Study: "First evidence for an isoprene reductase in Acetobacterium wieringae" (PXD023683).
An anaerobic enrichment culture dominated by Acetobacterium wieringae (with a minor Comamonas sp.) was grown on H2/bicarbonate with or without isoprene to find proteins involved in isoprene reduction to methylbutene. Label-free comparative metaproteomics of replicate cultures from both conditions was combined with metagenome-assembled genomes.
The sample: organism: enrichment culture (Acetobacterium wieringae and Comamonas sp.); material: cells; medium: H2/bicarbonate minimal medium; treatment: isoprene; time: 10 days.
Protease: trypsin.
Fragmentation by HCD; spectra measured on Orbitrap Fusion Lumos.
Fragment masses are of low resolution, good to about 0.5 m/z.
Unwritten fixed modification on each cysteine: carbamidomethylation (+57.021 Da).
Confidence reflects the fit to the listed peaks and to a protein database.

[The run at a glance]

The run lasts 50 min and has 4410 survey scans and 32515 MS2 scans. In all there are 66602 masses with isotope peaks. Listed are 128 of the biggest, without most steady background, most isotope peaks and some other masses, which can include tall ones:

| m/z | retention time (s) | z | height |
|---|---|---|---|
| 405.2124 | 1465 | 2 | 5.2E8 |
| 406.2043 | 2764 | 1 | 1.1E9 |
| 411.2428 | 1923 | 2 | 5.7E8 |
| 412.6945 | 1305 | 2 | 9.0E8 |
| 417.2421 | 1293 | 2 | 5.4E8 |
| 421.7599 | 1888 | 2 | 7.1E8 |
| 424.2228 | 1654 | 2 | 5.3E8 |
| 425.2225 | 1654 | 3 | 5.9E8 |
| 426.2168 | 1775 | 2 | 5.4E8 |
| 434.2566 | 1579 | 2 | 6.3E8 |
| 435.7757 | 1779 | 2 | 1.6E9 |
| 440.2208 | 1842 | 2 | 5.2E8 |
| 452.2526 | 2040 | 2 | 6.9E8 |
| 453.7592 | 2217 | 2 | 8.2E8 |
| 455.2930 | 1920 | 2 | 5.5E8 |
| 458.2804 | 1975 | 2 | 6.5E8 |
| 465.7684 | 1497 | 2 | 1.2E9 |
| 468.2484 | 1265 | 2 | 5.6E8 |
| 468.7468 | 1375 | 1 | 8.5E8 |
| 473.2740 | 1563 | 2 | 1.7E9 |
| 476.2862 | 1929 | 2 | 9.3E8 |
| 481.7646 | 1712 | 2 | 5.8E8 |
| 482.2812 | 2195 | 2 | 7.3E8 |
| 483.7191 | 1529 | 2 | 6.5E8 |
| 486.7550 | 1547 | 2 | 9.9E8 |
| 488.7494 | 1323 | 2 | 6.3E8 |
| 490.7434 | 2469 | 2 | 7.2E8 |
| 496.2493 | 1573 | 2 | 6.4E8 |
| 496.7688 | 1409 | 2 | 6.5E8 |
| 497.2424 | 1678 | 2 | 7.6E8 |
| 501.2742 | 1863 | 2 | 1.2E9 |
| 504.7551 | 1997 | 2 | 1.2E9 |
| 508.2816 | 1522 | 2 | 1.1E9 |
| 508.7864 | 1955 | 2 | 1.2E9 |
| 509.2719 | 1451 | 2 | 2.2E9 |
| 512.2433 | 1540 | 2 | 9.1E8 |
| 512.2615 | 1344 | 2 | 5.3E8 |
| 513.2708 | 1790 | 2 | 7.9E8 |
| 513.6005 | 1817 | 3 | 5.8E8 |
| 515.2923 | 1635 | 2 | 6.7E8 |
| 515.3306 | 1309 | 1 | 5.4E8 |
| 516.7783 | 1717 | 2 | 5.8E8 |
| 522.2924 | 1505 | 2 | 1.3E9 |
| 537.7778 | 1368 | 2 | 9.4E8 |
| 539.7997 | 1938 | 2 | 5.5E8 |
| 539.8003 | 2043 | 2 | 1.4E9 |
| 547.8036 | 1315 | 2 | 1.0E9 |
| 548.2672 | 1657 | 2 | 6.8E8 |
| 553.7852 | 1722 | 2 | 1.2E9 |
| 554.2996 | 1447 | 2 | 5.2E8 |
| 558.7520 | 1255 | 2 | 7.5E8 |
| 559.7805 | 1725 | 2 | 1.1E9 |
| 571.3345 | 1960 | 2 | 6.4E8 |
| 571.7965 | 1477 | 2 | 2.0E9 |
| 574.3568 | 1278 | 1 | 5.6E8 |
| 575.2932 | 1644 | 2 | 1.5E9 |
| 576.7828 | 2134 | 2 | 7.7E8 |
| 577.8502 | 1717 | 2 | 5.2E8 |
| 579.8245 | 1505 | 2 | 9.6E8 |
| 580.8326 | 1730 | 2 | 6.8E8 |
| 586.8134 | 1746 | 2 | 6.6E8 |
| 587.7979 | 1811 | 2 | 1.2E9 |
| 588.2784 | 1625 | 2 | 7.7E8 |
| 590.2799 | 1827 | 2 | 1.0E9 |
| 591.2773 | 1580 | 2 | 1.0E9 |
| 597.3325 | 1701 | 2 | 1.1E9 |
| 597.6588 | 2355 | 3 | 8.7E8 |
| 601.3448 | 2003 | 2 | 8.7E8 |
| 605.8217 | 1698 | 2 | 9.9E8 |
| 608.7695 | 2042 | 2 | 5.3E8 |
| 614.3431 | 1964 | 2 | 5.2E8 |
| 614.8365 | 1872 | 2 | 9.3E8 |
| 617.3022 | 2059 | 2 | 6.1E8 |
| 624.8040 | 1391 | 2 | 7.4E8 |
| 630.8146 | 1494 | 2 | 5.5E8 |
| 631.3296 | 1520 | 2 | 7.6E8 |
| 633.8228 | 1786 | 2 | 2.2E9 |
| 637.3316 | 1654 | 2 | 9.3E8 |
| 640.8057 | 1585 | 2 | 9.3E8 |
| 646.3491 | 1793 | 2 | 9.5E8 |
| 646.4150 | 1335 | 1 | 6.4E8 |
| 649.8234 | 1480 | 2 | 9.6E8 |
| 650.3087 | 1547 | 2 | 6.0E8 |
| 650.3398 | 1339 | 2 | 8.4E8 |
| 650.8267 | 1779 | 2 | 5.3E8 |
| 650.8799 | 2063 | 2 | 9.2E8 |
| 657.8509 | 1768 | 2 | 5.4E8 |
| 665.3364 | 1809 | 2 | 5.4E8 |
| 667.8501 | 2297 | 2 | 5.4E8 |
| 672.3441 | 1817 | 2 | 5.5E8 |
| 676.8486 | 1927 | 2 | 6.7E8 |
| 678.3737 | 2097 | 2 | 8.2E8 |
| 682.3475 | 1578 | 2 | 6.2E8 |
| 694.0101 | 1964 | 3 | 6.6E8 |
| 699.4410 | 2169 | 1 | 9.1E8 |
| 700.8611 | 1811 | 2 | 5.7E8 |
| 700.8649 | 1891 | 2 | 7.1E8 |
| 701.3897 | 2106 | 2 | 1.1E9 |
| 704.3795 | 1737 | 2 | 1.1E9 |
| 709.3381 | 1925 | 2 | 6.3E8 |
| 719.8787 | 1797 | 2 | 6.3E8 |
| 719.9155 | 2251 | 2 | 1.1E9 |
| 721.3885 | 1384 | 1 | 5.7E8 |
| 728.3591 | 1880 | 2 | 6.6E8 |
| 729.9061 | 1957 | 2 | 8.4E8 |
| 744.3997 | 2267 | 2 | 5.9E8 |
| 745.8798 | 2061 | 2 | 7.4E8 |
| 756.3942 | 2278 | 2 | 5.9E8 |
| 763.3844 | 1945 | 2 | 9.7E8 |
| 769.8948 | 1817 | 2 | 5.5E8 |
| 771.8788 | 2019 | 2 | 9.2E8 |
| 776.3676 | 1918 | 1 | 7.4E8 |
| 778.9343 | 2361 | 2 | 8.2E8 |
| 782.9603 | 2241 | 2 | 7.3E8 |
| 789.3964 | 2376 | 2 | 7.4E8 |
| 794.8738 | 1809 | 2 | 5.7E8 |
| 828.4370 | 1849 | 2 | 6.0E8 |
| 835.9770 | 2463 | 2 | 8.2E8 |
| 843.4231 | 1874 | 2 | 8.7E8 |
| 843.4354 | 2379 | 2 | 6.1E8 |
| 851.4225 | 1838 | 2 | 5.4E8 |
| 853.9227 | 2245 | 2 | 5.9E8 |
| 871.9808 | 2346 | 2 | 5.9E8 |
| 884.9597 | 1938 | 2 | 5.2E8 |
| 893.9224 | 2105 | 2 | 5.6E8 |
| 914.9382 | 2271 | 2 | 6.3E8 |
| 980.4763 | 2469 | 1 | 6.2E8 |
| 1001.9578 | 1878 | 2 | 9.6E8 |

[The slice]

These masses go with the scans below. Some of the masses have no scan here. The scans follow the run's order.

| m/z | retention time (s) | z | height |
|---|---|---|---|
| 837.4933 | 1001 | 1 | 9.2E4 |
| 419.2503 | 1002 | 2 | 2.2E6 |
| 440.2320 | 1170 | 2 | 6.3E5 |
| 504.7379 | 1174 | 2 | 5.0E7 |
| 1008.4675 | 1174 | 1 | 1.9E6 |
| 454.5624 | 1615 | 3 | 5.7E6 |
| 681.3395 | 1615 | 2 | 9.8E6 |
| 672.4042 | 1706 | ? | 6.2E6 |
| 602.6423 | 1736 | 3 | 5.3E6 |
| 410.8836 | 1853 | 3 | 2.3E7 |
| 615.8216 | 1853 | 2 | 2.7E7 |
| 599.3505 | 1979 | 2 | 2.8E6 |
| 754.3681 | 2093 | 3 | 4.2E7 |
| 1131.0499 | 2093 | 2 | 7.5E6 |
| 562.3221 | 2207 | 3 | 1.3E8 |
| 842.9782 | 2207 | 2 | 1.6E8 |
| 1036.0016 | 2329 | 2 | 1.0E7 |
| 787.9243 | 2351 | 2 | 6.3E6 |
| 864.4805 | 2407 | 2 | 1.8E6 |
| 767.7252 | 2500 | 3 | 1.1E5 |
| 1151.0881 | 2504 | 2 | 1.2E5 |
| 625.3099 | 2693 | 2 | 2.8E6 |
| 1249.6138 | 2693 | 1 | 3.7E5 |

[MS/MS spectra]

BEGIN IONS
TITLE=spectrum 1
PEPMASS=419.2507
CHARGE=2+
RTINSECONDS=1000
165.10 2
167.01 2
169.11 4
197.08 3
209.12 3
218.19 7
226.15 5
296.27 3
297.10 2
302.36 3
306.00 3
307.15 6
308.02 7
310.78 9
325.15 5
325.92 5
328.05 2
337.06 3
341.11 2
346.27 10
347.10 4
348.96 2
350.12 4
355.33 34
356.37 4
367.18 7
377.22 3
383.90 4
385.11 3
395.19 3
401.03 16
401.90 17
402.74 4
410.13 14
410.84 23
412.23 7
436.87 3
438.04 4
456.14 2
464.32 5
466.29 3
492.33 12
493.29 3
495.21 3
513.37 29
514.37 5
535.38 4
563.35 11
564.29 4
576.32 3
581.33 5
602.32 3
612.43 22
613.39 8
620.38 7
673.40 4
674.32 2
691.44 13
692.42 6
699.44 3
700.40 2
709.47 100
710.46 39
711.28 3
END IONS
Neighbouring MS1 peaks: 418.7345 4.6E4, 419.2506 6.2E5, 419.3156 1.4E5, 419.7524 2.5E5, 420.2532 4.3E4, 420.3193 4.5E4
Peak annotations: y2 +AK (218.19), y3 +H (355.33), y4 +G (412.23), y5 +T (513.37), y6 +V (612.43), y7 +P (709.47), b2 +KP (226.15), b6 (620.38), b6^2+ (310.78), b7 +A (691.44), b2-17 (209.12), b5-17 (466.29), b7-18 (673.40), b7^2+ or y7-18^2+ (346.27), parent-18^2+ (410.13), y3 isotope (356.37), y5 isotope (514.37), y6 isotope (613.39), y7 isotope (710.46)
Ranked matches:
1. KPVTGHAK - confident, 99%

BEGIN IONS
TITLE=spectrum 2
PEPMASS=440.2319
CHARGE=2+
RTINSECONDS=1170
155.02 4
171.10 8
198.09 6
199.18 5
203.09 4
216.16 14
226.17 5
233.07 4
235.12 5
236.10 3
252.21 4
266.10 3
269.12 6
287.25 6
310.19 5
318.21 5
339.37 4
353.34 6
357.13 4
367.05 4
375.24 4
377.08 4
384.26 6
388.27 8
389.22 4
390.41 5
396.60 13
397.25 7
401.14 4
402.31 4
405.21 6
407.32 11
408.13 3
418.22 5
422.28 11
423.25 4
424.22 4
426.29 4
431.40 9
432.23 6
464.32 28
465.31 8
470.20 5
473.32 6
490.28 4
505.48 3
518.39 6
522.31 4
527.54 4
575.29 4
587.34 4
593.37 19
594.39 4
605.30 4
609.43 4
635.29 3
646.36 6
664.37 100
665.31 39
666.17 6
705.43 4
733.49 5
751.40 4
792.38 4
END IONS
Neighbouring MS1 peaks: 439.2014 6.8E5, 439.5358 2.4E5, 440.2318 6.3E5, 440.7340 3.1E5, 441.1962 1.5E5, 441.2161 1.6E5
Peak annotations: y2 +YK (310.19), y3 +P (407.32), y4 +G (464.32), y5 +E (593.37), y6 +A (664.37), y7^2+ +K (396.60), b2 +SK (216.16), b3 +A (287.25), b5 +EG (473.32), b7 +PY (733.49), y5-18 (575.29), y6-18 (646.36), b2-18 (198.09), parent-18^2+ (431.40), y3 isotope (408.13), y4 isotope (465.31), y5 isotope (594.39), y6 isotope (665.31)
Ranked matches:
1. SKAEGPYK - confident, 99%

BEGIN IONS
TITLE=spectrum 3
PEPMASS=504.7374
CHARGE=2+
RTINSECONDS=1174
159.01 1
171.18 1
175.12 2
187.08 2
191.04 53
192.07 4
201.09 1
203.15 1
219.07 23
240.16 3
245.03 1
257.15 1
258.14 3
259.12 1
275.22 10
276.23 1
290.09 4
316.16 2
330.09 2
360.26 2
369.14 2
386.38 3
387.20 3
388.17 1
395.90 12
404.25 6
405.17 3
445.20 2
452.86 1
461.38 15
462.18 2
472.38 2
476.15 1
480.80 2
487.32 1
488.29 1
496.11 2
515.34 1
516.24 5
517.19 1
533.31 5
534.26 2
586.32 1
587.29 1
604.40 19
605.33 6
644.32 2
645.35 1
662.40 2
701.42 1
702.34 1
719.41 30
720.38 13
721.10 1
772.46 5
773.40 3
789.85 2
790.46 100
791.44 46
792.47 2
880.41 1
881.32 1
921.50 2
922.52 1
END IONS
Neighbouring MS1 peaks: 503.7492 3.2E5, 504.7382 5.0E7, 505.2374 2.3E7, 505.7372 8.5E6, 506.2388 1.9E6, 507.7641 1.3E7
Peak annotations: y2 +KK (275.22), y3 +E (404.25), y4 +E (533.31), y5 +A (604.40), y6 +D (719.41), y7 +A (790.46), y7^2+ (395.90), y8 +M (921.50), y8^2+ (461.38), b2 +SM (219.07), b3 +A (290.09), b4 +D (405.17), y3-18 (386.38), y4-17 (516.24), y7-18 (772.46), a2 (191.04), y4-17 isotope (517.19), y4 isotope (534.26), y6 isotope (720.38), y7 isotope (791.44), y8 isotope (922.52)
Ranked matches:
1. SMADAEEKK - confident, 99%

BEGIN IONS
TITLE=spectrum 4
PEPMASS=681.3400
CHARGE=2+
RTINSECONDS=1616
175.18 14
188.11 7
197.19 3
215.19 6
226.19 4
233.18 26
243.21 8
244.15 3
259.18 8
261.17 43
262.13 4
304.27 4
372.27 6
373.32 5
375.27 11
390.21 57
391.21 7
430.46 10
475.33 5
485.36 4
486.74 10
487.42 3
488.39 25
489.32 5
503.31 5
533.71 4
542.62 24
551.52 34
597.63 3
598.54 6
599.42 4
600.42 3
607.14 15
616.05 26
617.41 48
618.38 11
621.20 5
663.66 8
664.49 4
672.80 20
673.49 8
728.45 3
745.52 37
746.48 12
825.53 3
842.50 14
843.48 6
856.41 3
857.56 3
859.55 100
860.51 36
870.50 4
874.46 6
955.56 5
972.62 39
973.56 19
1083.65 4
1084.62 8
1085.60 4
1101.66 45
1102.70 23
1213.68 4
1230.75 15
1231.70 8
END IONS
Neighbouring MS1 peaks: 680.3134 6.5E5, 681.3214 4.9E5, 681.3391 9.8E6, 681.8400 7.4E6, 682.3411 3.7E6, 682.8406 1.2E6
Peak annotations: y1 +R (175.18), y2 +E (304.27), y3 +A (375.27), y4 +L (488.39), y5 +E (617.41), y6 +K (745.52), y7 +N (859.55), y7^2+ (430.46), y8 +I (972.62), y8^2+ (486.74), y9 +E (1101.66), y9^2+ (551.52), y10 +E (1230.75), y10^2+ (616.05), b2 +ME (261.17), b3 +E (390.21), b4 +I (503.31), b7 +NKE (874.46), y7-17 (842.50), y8-17 (955.56), y9-18 (1083.65), y9-17 (1084.62), y10-17 (1213.68), y10-18^2+ (607.14), b2-18 (243.21), b3-18 (372.27), b4-18 (485.36), b7-18 (856.41), b7-17 (857.56), a2 (233.18), a4 (475.33), b3 isotope (391.21), y4 isotope (489.32), y5 isotope (618.38), y6 isotope (746.48), y7-17 isotope (843.48), y7 isotope (860.51), y8 isotope (973.56), y9-17 isotope (1085.60), y9 isotope (1102.70), y10 isotope (1231.70)
Ranked matches:
1. MEEINKELAER - confident, 99%

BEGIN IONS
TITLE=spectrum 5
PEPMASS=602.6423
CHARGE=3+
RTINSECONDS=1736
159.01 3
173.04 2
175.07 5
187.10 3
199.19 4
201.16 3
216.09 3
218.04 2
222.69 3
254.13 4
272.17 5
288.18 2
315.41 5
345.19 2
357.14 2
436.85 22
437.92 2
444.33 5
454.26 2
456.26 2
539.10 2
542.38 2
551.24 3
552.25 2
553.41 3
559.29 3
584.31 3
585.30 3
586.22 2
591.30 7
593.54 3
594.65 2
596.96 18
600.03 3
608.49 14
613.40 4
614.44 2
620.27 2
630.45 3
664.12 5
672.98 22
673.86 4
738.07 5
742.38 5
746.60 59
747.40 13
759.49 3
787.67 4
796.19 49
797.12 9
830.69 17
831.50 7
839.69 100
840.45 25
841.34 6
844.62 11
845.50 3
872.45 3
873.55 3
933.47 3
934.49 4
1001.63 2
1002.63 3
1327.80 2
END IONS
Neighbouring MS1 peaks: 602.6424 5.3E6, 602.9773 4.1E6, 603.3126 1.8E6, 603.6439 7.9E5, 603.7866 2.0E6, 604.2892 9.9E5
Peak annotations: y1 +R (175.07), y2 +L (288.18), y4 +DR (559.29), y5 +A (630.45), y6 +E (759.49), y7 +L (872.45), y7^2+ (436.85), y9^2+ +ND (551.24), y10^2+ +N (608.49), y12^2+ +FE (746.60), y13^2+ +V (796.19), y14^2+ +S (839.69), b2 +KS (216.09), b5 +VFE (591.30), b8 +NND (934.49), y5-17 (613.40), y6-17 (742.38), y14-18^2+ (830.69), b2-17 (199.19), y11^2+ or b12-18^2+ (672.98), parent-18^3+ (596.96)
Ranked matches:
1. KSVFENNDLEADRLR - confident, 99%

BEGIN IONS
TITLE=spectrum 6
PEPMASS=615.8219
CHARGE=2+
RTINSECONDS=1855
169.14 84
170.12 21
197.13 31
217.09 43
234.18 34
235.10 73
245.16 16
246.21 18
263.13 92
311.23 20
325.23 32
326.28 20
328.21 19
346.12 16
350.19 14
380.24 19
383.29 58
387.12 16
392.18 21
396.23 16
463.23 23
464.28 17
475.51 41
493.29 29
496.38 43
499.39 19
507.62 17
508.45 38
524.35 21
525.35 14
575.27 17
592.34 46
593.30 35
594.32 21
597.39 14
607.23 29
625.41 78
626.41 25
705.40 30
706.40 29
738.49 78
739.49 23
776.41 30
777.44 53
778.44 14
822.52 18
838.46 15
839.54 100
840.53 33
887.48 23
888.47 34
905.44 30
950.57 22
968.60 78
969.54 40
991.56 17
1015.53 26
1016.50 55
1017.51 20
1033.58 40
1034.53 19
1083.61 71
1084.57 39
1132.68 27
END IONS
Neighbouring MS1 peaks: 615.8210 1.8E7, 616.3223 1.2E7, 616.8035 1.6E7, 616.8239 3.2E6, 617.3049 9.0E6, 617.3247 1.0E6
Peak annotations: y2 +VK (246.21), y3 +H (383.29), y4 +L (496.38), y5 +E (625.41), y6 +I (738.49), y7 +T (839.54), y8 +E (968.60), y9 +D (1083.61), b2 +FD (263.13), b3 +E (392.18), b4 +T (493.29), y7-17 (822.52), y8-18 (950.57), b2-18 (245.16), a2 (235.10), y5 isotope (626.41), y6 isotope (739.49), y7 isotope (840.53), y8 isotope (969.54)
Ranked matches:
1. FDETIELHVK - confident, 99%

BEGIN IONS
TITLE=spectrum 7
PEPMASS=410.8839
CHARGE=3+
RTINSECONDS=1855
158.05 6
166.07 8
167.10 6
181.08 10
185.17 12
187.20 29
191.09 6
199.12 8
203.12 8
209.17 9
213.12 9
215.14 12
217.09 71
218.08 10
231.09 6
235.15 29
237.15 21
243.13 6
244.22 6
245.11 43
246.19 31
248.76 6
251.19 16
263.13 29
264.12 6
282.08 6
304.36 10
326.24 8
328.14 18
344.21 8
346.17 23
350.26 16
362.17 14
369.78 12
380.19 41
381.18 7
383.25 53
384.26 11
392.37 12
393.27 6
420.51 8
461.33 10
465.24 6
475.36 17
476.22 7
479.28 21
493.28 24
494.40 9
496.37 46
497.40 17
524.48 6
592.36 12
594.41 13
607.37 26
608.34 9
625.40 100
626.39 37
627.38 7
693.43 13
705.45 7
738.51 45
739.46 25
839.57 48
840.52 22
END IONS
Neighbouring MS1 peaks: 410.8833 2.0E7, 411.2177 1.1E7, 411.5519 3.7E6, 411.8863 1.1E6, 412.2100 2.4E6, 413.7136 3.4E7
The same neutral mass as scan 6, in a different charge state and at about the same time. The peaks in common include that scan's b2, y2, y3, y4, y5, y6 and y7.
Peak annotations: y2 +VK (246.19), y3 +H (383.25), y4 +L (496.37), y4^2+ (248.76), y5 +E (625.40), y6 +I (738.51), y6^2+ (369.78), y7 +T (839.57), y7^2+ (420.51), b2 +FD (263.13), y5-18 (607.37), b2-18 (245.11), a2 (235.15), a4 (465.24), b4 or b8^2+ (493.28), y3 isotope (384.26), y4 isotope (497.40), y5-18 isotope (608.34), y5 isotope (626.39), y6 isotope (739.46), y7 isotope (840.52)
Ranked matches:
1. FDETIELHVK - confident, 99%

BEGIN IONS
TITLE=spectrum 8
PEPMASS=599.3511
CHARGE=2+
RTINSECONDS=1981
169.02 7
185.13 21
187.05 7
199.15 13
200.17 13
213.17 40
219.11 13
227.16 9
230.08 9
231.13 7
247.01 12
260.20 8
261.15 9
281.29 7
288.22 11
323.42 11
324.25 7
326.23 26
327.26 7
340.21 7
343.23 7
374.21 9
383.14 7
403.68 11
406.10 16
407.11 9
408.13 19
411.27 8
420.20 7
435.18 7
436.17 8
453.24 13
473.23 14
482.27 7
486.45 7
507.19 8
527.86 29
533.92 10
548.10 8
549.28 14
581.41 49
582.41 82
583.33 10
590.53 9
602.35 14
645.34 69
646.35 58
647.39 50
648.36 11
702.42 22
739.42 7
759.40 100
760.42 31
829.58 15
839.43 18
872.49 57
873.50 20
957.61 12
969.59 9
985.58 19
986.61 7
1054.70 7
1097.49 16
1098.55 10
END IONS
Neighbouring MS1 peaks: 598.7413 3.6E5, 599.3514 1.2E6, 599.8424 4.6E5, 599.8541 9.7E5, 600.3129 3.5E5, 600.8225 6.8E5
Peak annotations: y2 +IR (288.22), y5 +GGA (473.23), y7 +GD (645.34), y7^2+ (323.42), y8 +G (702.42), y9 +G (759.40), y10 +I (872.49), y11 +I (985.58), b2 +VL (213.17), b3 +I (326.23), b10 (839.43), a2 (185.13), a4 (411.27), parent-18^2+ (590.53), y9 isotope (760.42), y10 isotope (873.50), y11 isotope (986.61)
Ranked matches:
1. VLIIGGGDGGAIR - confident, 99%

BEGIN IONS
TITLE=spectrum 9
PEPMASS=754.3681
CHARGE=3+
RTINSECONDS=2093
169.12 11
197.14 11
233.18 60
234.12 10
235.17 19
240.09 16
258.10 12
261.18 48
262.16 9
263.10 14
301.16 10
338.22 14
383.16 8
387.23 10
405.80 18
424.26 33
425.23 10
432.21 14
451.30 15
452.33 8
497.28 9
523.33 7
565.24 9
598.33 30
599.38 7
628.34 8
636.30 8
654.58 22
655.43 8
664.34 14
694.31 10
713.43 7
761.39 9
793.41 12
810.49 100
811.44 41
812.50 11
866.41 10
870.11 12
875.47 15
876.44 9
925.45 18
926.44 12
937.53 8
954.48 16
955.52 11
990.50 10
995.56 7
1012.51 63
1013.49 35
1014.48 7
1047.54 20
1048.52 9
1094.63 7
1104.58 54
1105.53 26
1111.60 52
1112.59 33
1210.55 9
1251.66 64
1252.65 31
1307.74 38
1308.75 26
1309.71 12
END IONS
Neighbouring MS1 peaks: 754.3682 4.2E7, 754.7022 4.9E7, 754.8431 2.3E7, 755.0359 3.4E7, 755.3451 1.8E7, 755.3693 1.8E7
Peak annotations: y3 +HVK (383.16), y4 +N (497.28), y5 +T (598.33), y6 +D (713.43), y7 +P (810.49), y7^2+ (405.80), y8 +D (925.45), y9 +S (1012.51), y10 +V (1111.60), y11 +V (1210.55), y12 +P (1307.74), y12^2+ (654.58), y16^2+ (870.11), b2 +FL (261.18), b3 +Y (424.26), b4 +V (523.33), b8 (954.48), y7-17 (793.41), y9-17 (995.56), y10-17 (1094.63), b5-18 (636.30), b8-17 (937.53), a2 (233.18), b3 isotope (425.23), y5 isotope (599.38), y7 isotope (811.44), y8 isotope (926.44), b8 isotope (955.52), y9 isotope (1013.49), y10 isotope (1112.59), y12 isotope (1308.75)
Ranked matches:
1. FLYVMGENPVVSDPDTNHVK - confident, 99%

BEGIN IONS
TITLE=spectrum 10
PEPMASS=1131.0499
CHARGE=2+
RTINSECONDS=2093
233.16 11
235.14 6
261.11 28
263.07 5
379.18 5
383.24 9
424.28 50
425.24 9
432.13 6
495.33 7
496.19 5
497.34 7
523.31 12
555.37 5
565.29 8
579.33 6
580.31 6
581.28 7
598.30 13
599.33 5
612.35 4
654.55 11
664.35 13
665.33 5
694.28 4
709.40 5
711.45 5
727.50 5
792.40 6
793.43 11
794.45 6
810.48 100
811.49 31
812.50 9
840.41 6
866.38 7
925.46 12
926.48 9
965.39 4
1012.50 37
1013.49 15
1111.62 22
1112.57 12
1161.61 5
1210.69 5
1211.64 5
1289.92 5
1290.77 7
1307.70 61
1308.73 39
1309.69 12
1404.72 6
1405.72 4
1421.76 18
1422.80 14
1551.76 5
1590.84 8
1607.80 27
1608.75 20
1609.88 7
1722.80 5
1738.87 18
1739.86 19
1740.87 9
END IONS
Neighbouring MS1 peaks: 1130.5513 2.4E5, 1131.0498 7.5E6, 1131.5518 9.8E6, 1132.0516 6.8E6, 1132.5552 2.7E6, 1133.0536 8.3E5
Same neutral mass as scan 9, in a different charge state and at about the same time. The peaks in common include scan 9's y4, y5, y7, y8, y9, y10, y11 and y12.
Peak annotations: y3 +HVK (383.24), y4 +N (497.34), y5 +T (598.30), y7 +PD (810.48), y8 +D (925.46), y9 +S (1012.50), y10 +V (1111.62), y11 +V (1210.69), y12 +P (1307.70), y13 +N (1421.76), y15 +GE (1607.80), y16 +M (1738.87), b2 +FL (261.11), b3 +Y (424.28), b4 +V (523.31), b7 +MGE (840.41), y5-17 (581.28), y7-18 (792.40), y7-17 (793.43), y12-17 (1290.77), y13-17 (1404.72), y15-17 (1590.84), a2 (233.16), a4 (495.33), y12^2+ or b5 (654.55), b3 isotope (425.24), y5 isotope (599.33), y7-17 isotope (794.45), y7 isotope (811.49), y9 isotope (1013.49), y10 isotope (1112.57), y11 isotope (1211.64), y12 isotope (1308.73), y13-17 isotope (1405.72), y13 isotope (1422.80), y15 isotope (1608.75), y16 isotope (1739.86)
Ranked matches:
1. FLYVMGENPVVSDPDTNHVK - confident, 99%

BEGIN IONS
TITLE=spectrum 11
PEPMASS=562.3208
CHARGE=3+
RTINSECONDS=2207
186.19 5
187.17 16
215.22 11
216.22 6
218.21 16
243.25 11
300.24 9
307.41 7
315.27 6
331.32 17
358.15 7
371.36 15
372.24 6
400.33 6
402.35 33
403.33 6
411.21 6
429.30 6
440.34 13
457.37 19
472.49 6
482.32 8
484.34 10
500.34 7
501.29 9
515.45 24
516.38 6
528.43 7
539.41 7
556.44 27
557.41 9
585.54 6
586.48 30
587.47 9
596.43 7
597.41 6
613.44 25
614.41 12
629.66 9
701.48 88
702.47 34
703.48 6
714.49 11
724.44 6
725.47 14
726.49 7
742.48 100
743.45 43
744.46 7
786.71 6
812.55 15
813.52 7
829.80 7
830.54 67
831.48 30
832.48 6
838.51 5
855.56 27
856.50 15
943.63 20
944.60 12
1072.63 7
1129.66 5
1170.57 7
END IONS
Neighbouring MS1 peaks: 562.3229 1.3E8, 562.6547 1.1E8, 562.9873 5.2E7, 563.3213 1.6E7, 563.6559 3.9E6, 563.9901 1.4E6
Peak annotations: y2 +AK (218.21), y3 +L (331.32), y4 +A (402.35), y5 +L (515.45), y6 +A (586.48), y7 +D (701.48), y8 +E (830.54), y9 +L (943.63), y9^2+ (472.49), y10 +E (1072.63), y11 +G (1129.66), b4 (457.37), b5 +V (556.44), b6 +G (613.44), b6^2+ (307.41), b7 +E (742.48), b8 +L (855.56), b11 +EDA (1170.57), y8-18 (812.55), b4-17 (440.34), b5-17 (539.41), b6-17 (596.43), b7-18 (724.44), b8-17 (838.51), a3 (315.27), a7 (714.49), b7-17 or b14-18^2+ (725.47), y4 isotope (403.33), y5 isotope (516.38), b5 isotope (557.41), y6 isotope (587.47), b6 isotope (614.41), y7 isotope (702.47), b7 isotope (743.45), y8 isotope (831.48), b8 isotope (856.50), y9 isotope (944.60)
Ranked matches:
1. KITNVGELEDALALAK - confident, 99%

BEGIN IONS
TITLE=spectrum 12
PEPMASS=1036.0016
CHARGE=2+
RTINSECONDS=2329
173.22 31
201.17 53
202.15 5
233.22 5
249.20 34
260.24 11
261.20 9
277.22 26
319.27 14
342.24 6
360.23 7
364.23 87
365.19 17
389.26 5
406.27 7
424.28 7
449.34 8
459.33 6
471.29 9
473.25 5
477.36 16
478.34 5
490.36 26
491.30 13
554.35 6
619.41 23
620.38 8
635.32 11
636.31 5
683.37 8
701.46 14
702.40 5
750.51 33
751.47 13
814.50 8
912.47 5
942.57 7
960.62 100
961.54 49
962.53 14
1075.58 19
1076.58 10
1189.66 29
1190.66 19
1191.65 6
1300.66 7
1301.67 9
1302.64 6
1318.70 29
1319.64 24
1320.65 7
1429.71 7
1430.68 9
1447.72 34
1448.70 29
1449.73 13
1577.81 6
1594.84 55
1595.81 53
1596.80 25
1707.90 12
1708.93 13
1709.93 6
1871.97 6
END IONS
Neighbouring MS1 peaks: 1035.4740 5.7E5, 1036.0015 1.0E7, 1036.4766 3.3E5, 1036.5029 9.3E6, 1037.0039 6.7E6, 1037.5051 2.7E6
Peak annotations: y2 +IK (260.24), y3 +E (389.26), y4 +T (490.36), y5 +E (619.41), y6 +M (750.51), y8 +PI (960.62), y9 +D (1075.58), y10 +N (1189.66), y11 +E (1318.70), y12 +E (1447.72), y13 +F (1594.84), y14 +I (1707.90), b2 +TV (201.17), b3 +Y (364.23), b4 +I (477.36), y4-17 (473.25), y8-18 (942.57), y11-18 (1300.66), y11-17 (1301.67), y12-18 (1429.71), y12-17 (1430.68), y13-17 (1577.81), b4-18 (459.33), a2 (173.22), a4 (449.34), b3 isotope (365.19), b4 isotope (478.34), y5 isotope (620.38), y6 isotope (751.47), y8 isotope (961.54), y9 isotope (1076.58), y11-17 isotope (1302.64), y11 isotope (1319.64), y12 isotope (1448.70), y13 isotope (1595.81), y14 isotope (1708.93)
Ranked matches:
1. TVYIFEENDPIMETEIK - confident, 99%

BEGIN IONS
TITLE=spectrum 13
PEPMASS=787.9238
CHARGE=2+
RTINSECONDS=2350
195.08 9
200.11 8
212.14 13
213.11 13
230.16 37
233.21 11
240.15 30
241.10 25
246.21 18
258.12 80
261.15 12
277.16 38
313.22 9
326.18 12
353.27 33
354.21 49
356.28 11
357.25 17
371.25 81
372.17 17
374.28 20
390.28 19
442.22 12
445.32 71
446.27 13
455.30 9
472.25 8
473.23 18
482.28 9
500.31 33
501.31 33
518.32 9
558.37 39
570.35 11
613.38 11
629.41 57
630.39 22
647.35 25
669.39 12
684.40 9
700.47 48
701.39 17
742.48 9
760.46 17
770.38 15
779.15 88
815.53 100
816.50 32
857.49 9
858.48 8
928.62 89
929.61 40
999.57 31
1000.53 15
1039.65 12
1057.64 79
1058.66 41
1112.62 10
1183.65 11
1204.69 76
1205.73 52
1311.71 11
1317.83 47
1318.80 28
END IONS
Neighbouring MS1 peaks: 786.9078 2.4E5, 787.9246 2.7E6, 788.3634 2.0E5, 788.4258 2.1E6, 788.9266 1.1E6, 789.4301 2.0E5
Peak annotations: y2 +VK (246.21), y3 +Q (374.28), y4 +A (445.32), y5 +I (558.37), y6 +A (629.41), y7 +A (700.47), y8 +D (815.53), y9 +I (928.62), y10 +E (1057.64), y11 +F (1204.69), y12 +L (1317.83), b2 +QE (258.12), b3 +L (371.25), b4 +F (518.32), b5 +E (647.35), b6 +I (760.46), y3-18 (356.28), y3-17 (357.25), y10-18 (1039.65), b2-18 (240.15), b3-18 (353.27), b3-17 (354.21), b4-18 (500.31), b4-17 (501.31), b6-18 (742.48), b7-18 (857.49), b9-18 (999.57), b10-18 (1112.62), b11-18 (1183.65), b12-18 (1311.71), a2 (230.16), parent-18^2+ (779.15), b3 isotope (372.17), y4 isotope (446.27), y7 isotope (701.39), y8 isotope (816.50), y9 isotope (929.61), y10 isotope (1058.66), y11 isotope (1205.73), y12 isotope (1318.80)
Ranked matches:
1. QELFEIDAAIAQVK - confident, 99%

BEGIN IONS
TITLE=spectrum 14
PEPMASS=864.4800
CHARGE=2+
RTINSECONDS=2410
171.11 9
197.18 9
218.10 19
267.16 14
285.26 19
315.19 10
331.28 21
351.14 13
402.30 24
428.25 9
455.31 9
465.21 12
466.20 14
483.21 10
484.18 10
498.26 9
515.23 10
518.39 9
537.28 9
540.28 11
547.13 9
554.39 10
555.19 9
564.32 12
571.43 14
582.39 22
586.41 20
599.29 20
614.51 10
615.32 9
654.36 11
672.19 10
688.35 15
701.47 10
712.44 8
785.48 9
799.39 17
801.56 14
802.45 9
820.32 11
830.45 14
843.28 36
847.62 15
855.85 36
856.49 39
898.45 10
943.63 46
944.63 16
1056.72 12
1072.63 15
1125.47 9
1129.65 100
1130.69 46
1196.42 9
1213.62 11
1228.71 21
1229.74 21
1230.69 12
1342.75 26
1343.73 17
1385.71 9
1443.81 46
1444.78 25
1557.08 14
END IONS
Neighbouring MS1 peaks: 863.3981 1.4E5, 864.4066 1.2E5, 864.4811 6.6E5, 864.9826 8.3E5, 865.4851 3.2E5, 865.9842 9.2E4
Compared with scan 11, the neutral mass is about 43.00 Da heavier. Recurring here: scan 11's y3, y4, y6, y7, y8, y9, y10 and y11. Shifted by that mass: scan 11's b5 to 599.29, b7 to 785.48, b8 to 898.45, b11 to 1213.62.
Peak annotations: y2 +AK (218.10), y3 +L (331.28), y4 +A (402.30), y6 +AL (586.41), y7 +D (701.47), y8 +E (830.45), y9 +L (943.63), y10 +E (1072.63), y11 +G (1129.65), y12 +V (1228.71), y13 +N (1342.75), y13^2+ (672.19), y14 +T (1443.81), b2 +(+43.01)-KI (285.26), b5 +TNV (599.29), b7 +GE (785.48), b8 +L (898.45), b11 +EDA (1213.62), b2-18 (267.16), b4-17 (483.21), b5-17 (582.39), a5 (571.43), parent-18^2+ (855.85), y9 isotope (944.63), y11 isotope (1130.69), y13 isotope (1343.73), y14 isotope (1444.78)
Ranked matches:
1. (+43.01)-KITNVGELEDALALAK - fairly confident, 90%

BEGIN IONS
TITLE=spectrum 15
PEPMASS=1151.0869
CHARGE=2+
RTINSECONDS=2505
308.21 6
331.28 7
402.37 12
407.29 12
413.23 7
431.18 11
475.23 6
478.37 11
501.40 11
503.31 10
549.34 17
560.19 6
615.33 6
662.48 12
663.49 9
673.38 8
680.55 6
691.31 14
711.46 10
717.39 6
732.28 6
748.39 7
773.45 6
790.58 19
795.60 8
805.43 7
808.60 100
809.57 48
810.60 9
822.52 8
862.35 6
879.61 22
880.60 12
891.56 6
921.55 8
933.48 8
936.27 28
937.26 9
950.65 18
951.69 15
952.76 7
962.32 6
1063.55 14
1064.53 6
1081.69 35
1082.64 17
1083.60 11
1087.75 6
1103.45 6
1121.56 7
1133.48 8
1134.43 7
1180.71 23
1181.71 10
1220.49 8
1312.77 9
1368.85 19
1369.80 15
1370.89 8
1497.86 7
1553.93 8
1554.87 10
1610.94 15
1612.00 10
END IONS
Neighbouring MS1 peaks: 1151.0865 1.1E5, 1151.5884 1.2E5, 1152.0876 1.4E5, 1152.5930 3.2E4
Peak annotations: y3 +ALK (331.28), y4 +A (402.37), y5 +V (501.40), y7 +PI (711.46), y8 +P (808.60), y9 +A (879.61), y10 +A (950.65), y11 +M (1081.69), y12 +V (1180.71), y14 +GM (1368.85), y17 +GGA (1553.93), y18 +G (1610.94), y20^2+ +PY (936.27), b4 (431.18), b6 +PY (691.31), b7 +G (748.39), b8 +G (805.43), b9 +G (862.35), b10 +A (933.48), b12 +GM (1121.56), b13 +V (1220.49), y8-18 (790.58), b4-18 (413.23), b6-18 (673.38), b12-18 (1103.45), a11 (962.32), y8 isotope (809.57), y9 isotope (880.60), y11 isotope (1082.64), y12 isotope (1181.71), y14 isotope (1369.80), y17 isotope (1554.87), y18 isotope (1612.00)
Ranked matches:
1. VDDTPYGGGAGMVMAAPPIVAALK - confident, 99%

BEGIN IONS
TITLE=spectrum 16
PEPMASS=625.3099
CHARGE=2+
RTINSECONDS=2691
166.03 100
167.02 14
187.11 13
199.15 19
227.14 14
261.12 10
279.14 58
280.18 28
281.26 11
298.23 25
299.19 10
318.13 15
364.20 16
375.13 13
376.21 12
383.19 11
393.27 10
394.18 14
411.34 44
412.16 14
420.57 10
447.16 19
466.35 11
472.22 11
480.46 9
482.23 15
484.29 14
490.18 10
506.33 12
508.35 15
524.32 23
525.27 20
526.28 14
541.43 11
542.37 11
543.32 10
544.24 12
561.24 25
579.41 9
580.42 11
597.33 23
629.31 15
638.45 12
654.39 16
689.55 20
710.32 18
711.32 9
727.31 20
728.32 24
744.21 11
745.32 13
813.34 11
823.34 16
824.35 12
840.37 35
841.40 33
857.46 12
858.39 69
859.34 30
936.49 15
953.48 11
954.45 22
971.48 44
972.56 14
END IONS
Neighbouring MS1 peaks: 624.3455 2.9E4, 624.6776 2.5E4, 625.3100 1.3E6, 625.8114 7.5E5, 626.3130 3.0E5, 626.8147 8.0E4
Peak annotations: y1 +F (166.03), y2 +L (279.14), y6 (689.55), b2 +AD (187.11), b3 +M (318.13), b4 +E (447.16), b5 +N (561.24), b7 +PS (745.32), b8 +L (858.39), b9 +L (971.48), b5-17 (544.24), b7-18 (727.31), b7-17 (728.32), b8-18 (840.37), b9-18 (953.48), b9-17 (954.45), b8 isotope (859.34), b9 isotope (972.56)
Ranked matches:
1. ADMENPSLLLF - confident, 99%

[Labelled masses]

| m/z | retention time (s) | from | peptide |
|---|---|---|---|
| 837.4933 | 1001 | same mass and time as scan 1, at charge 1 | KPVTGHAK |
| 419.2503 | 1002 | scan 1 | KPVTGHAK |
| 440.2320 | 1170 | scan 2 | SKAEGPYK |
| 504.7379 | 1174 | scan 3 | SMADAEEKK |
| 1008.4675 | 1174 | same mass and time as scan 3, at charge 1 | SMADAEEKK |
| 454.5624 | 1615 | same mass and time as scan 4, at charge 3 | MEEINKELAER |
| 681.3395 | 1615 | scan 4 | MEEINKELAER |
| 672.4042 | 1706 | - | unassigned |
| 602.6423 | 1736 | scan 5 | KSVFENNDLEADRLR |
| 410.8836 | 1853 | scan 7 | FDETIELHVK |
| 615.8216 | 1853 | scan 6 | FDETIELHVK |
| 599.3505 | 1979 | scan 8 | VLIIGGGDGGAIR |
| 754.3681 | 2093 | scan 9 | FLYVMGENPVVSDPDTNHVK |
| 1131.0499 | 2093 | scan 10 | FLYVMGENPVVSDPDTNHVK |
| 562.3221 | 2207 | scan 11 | KITNVGELEDALALAK |
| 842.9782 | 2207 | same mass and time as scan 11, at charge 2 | KITNVGELEDALALAK |
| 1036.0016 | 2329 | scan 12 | TVYIFEENDPIMETEIK |
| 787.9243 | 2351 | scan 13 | QELFEIDAAIAQVK |
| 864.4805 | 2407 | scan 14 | (+43.01)-KITNVGELEDALALAK |
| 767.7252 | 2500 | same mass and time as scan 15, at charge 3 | VDDTPYGGGAGMVMAAPPIVAALK |
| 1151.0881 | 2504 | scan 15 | VDDTPYGGGAGMVMAAPPIVAALK |
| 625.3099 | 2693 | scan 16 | ADMENPSLLLF |
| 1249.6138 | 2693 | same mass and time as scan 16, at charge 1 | ADMENPSLLLF |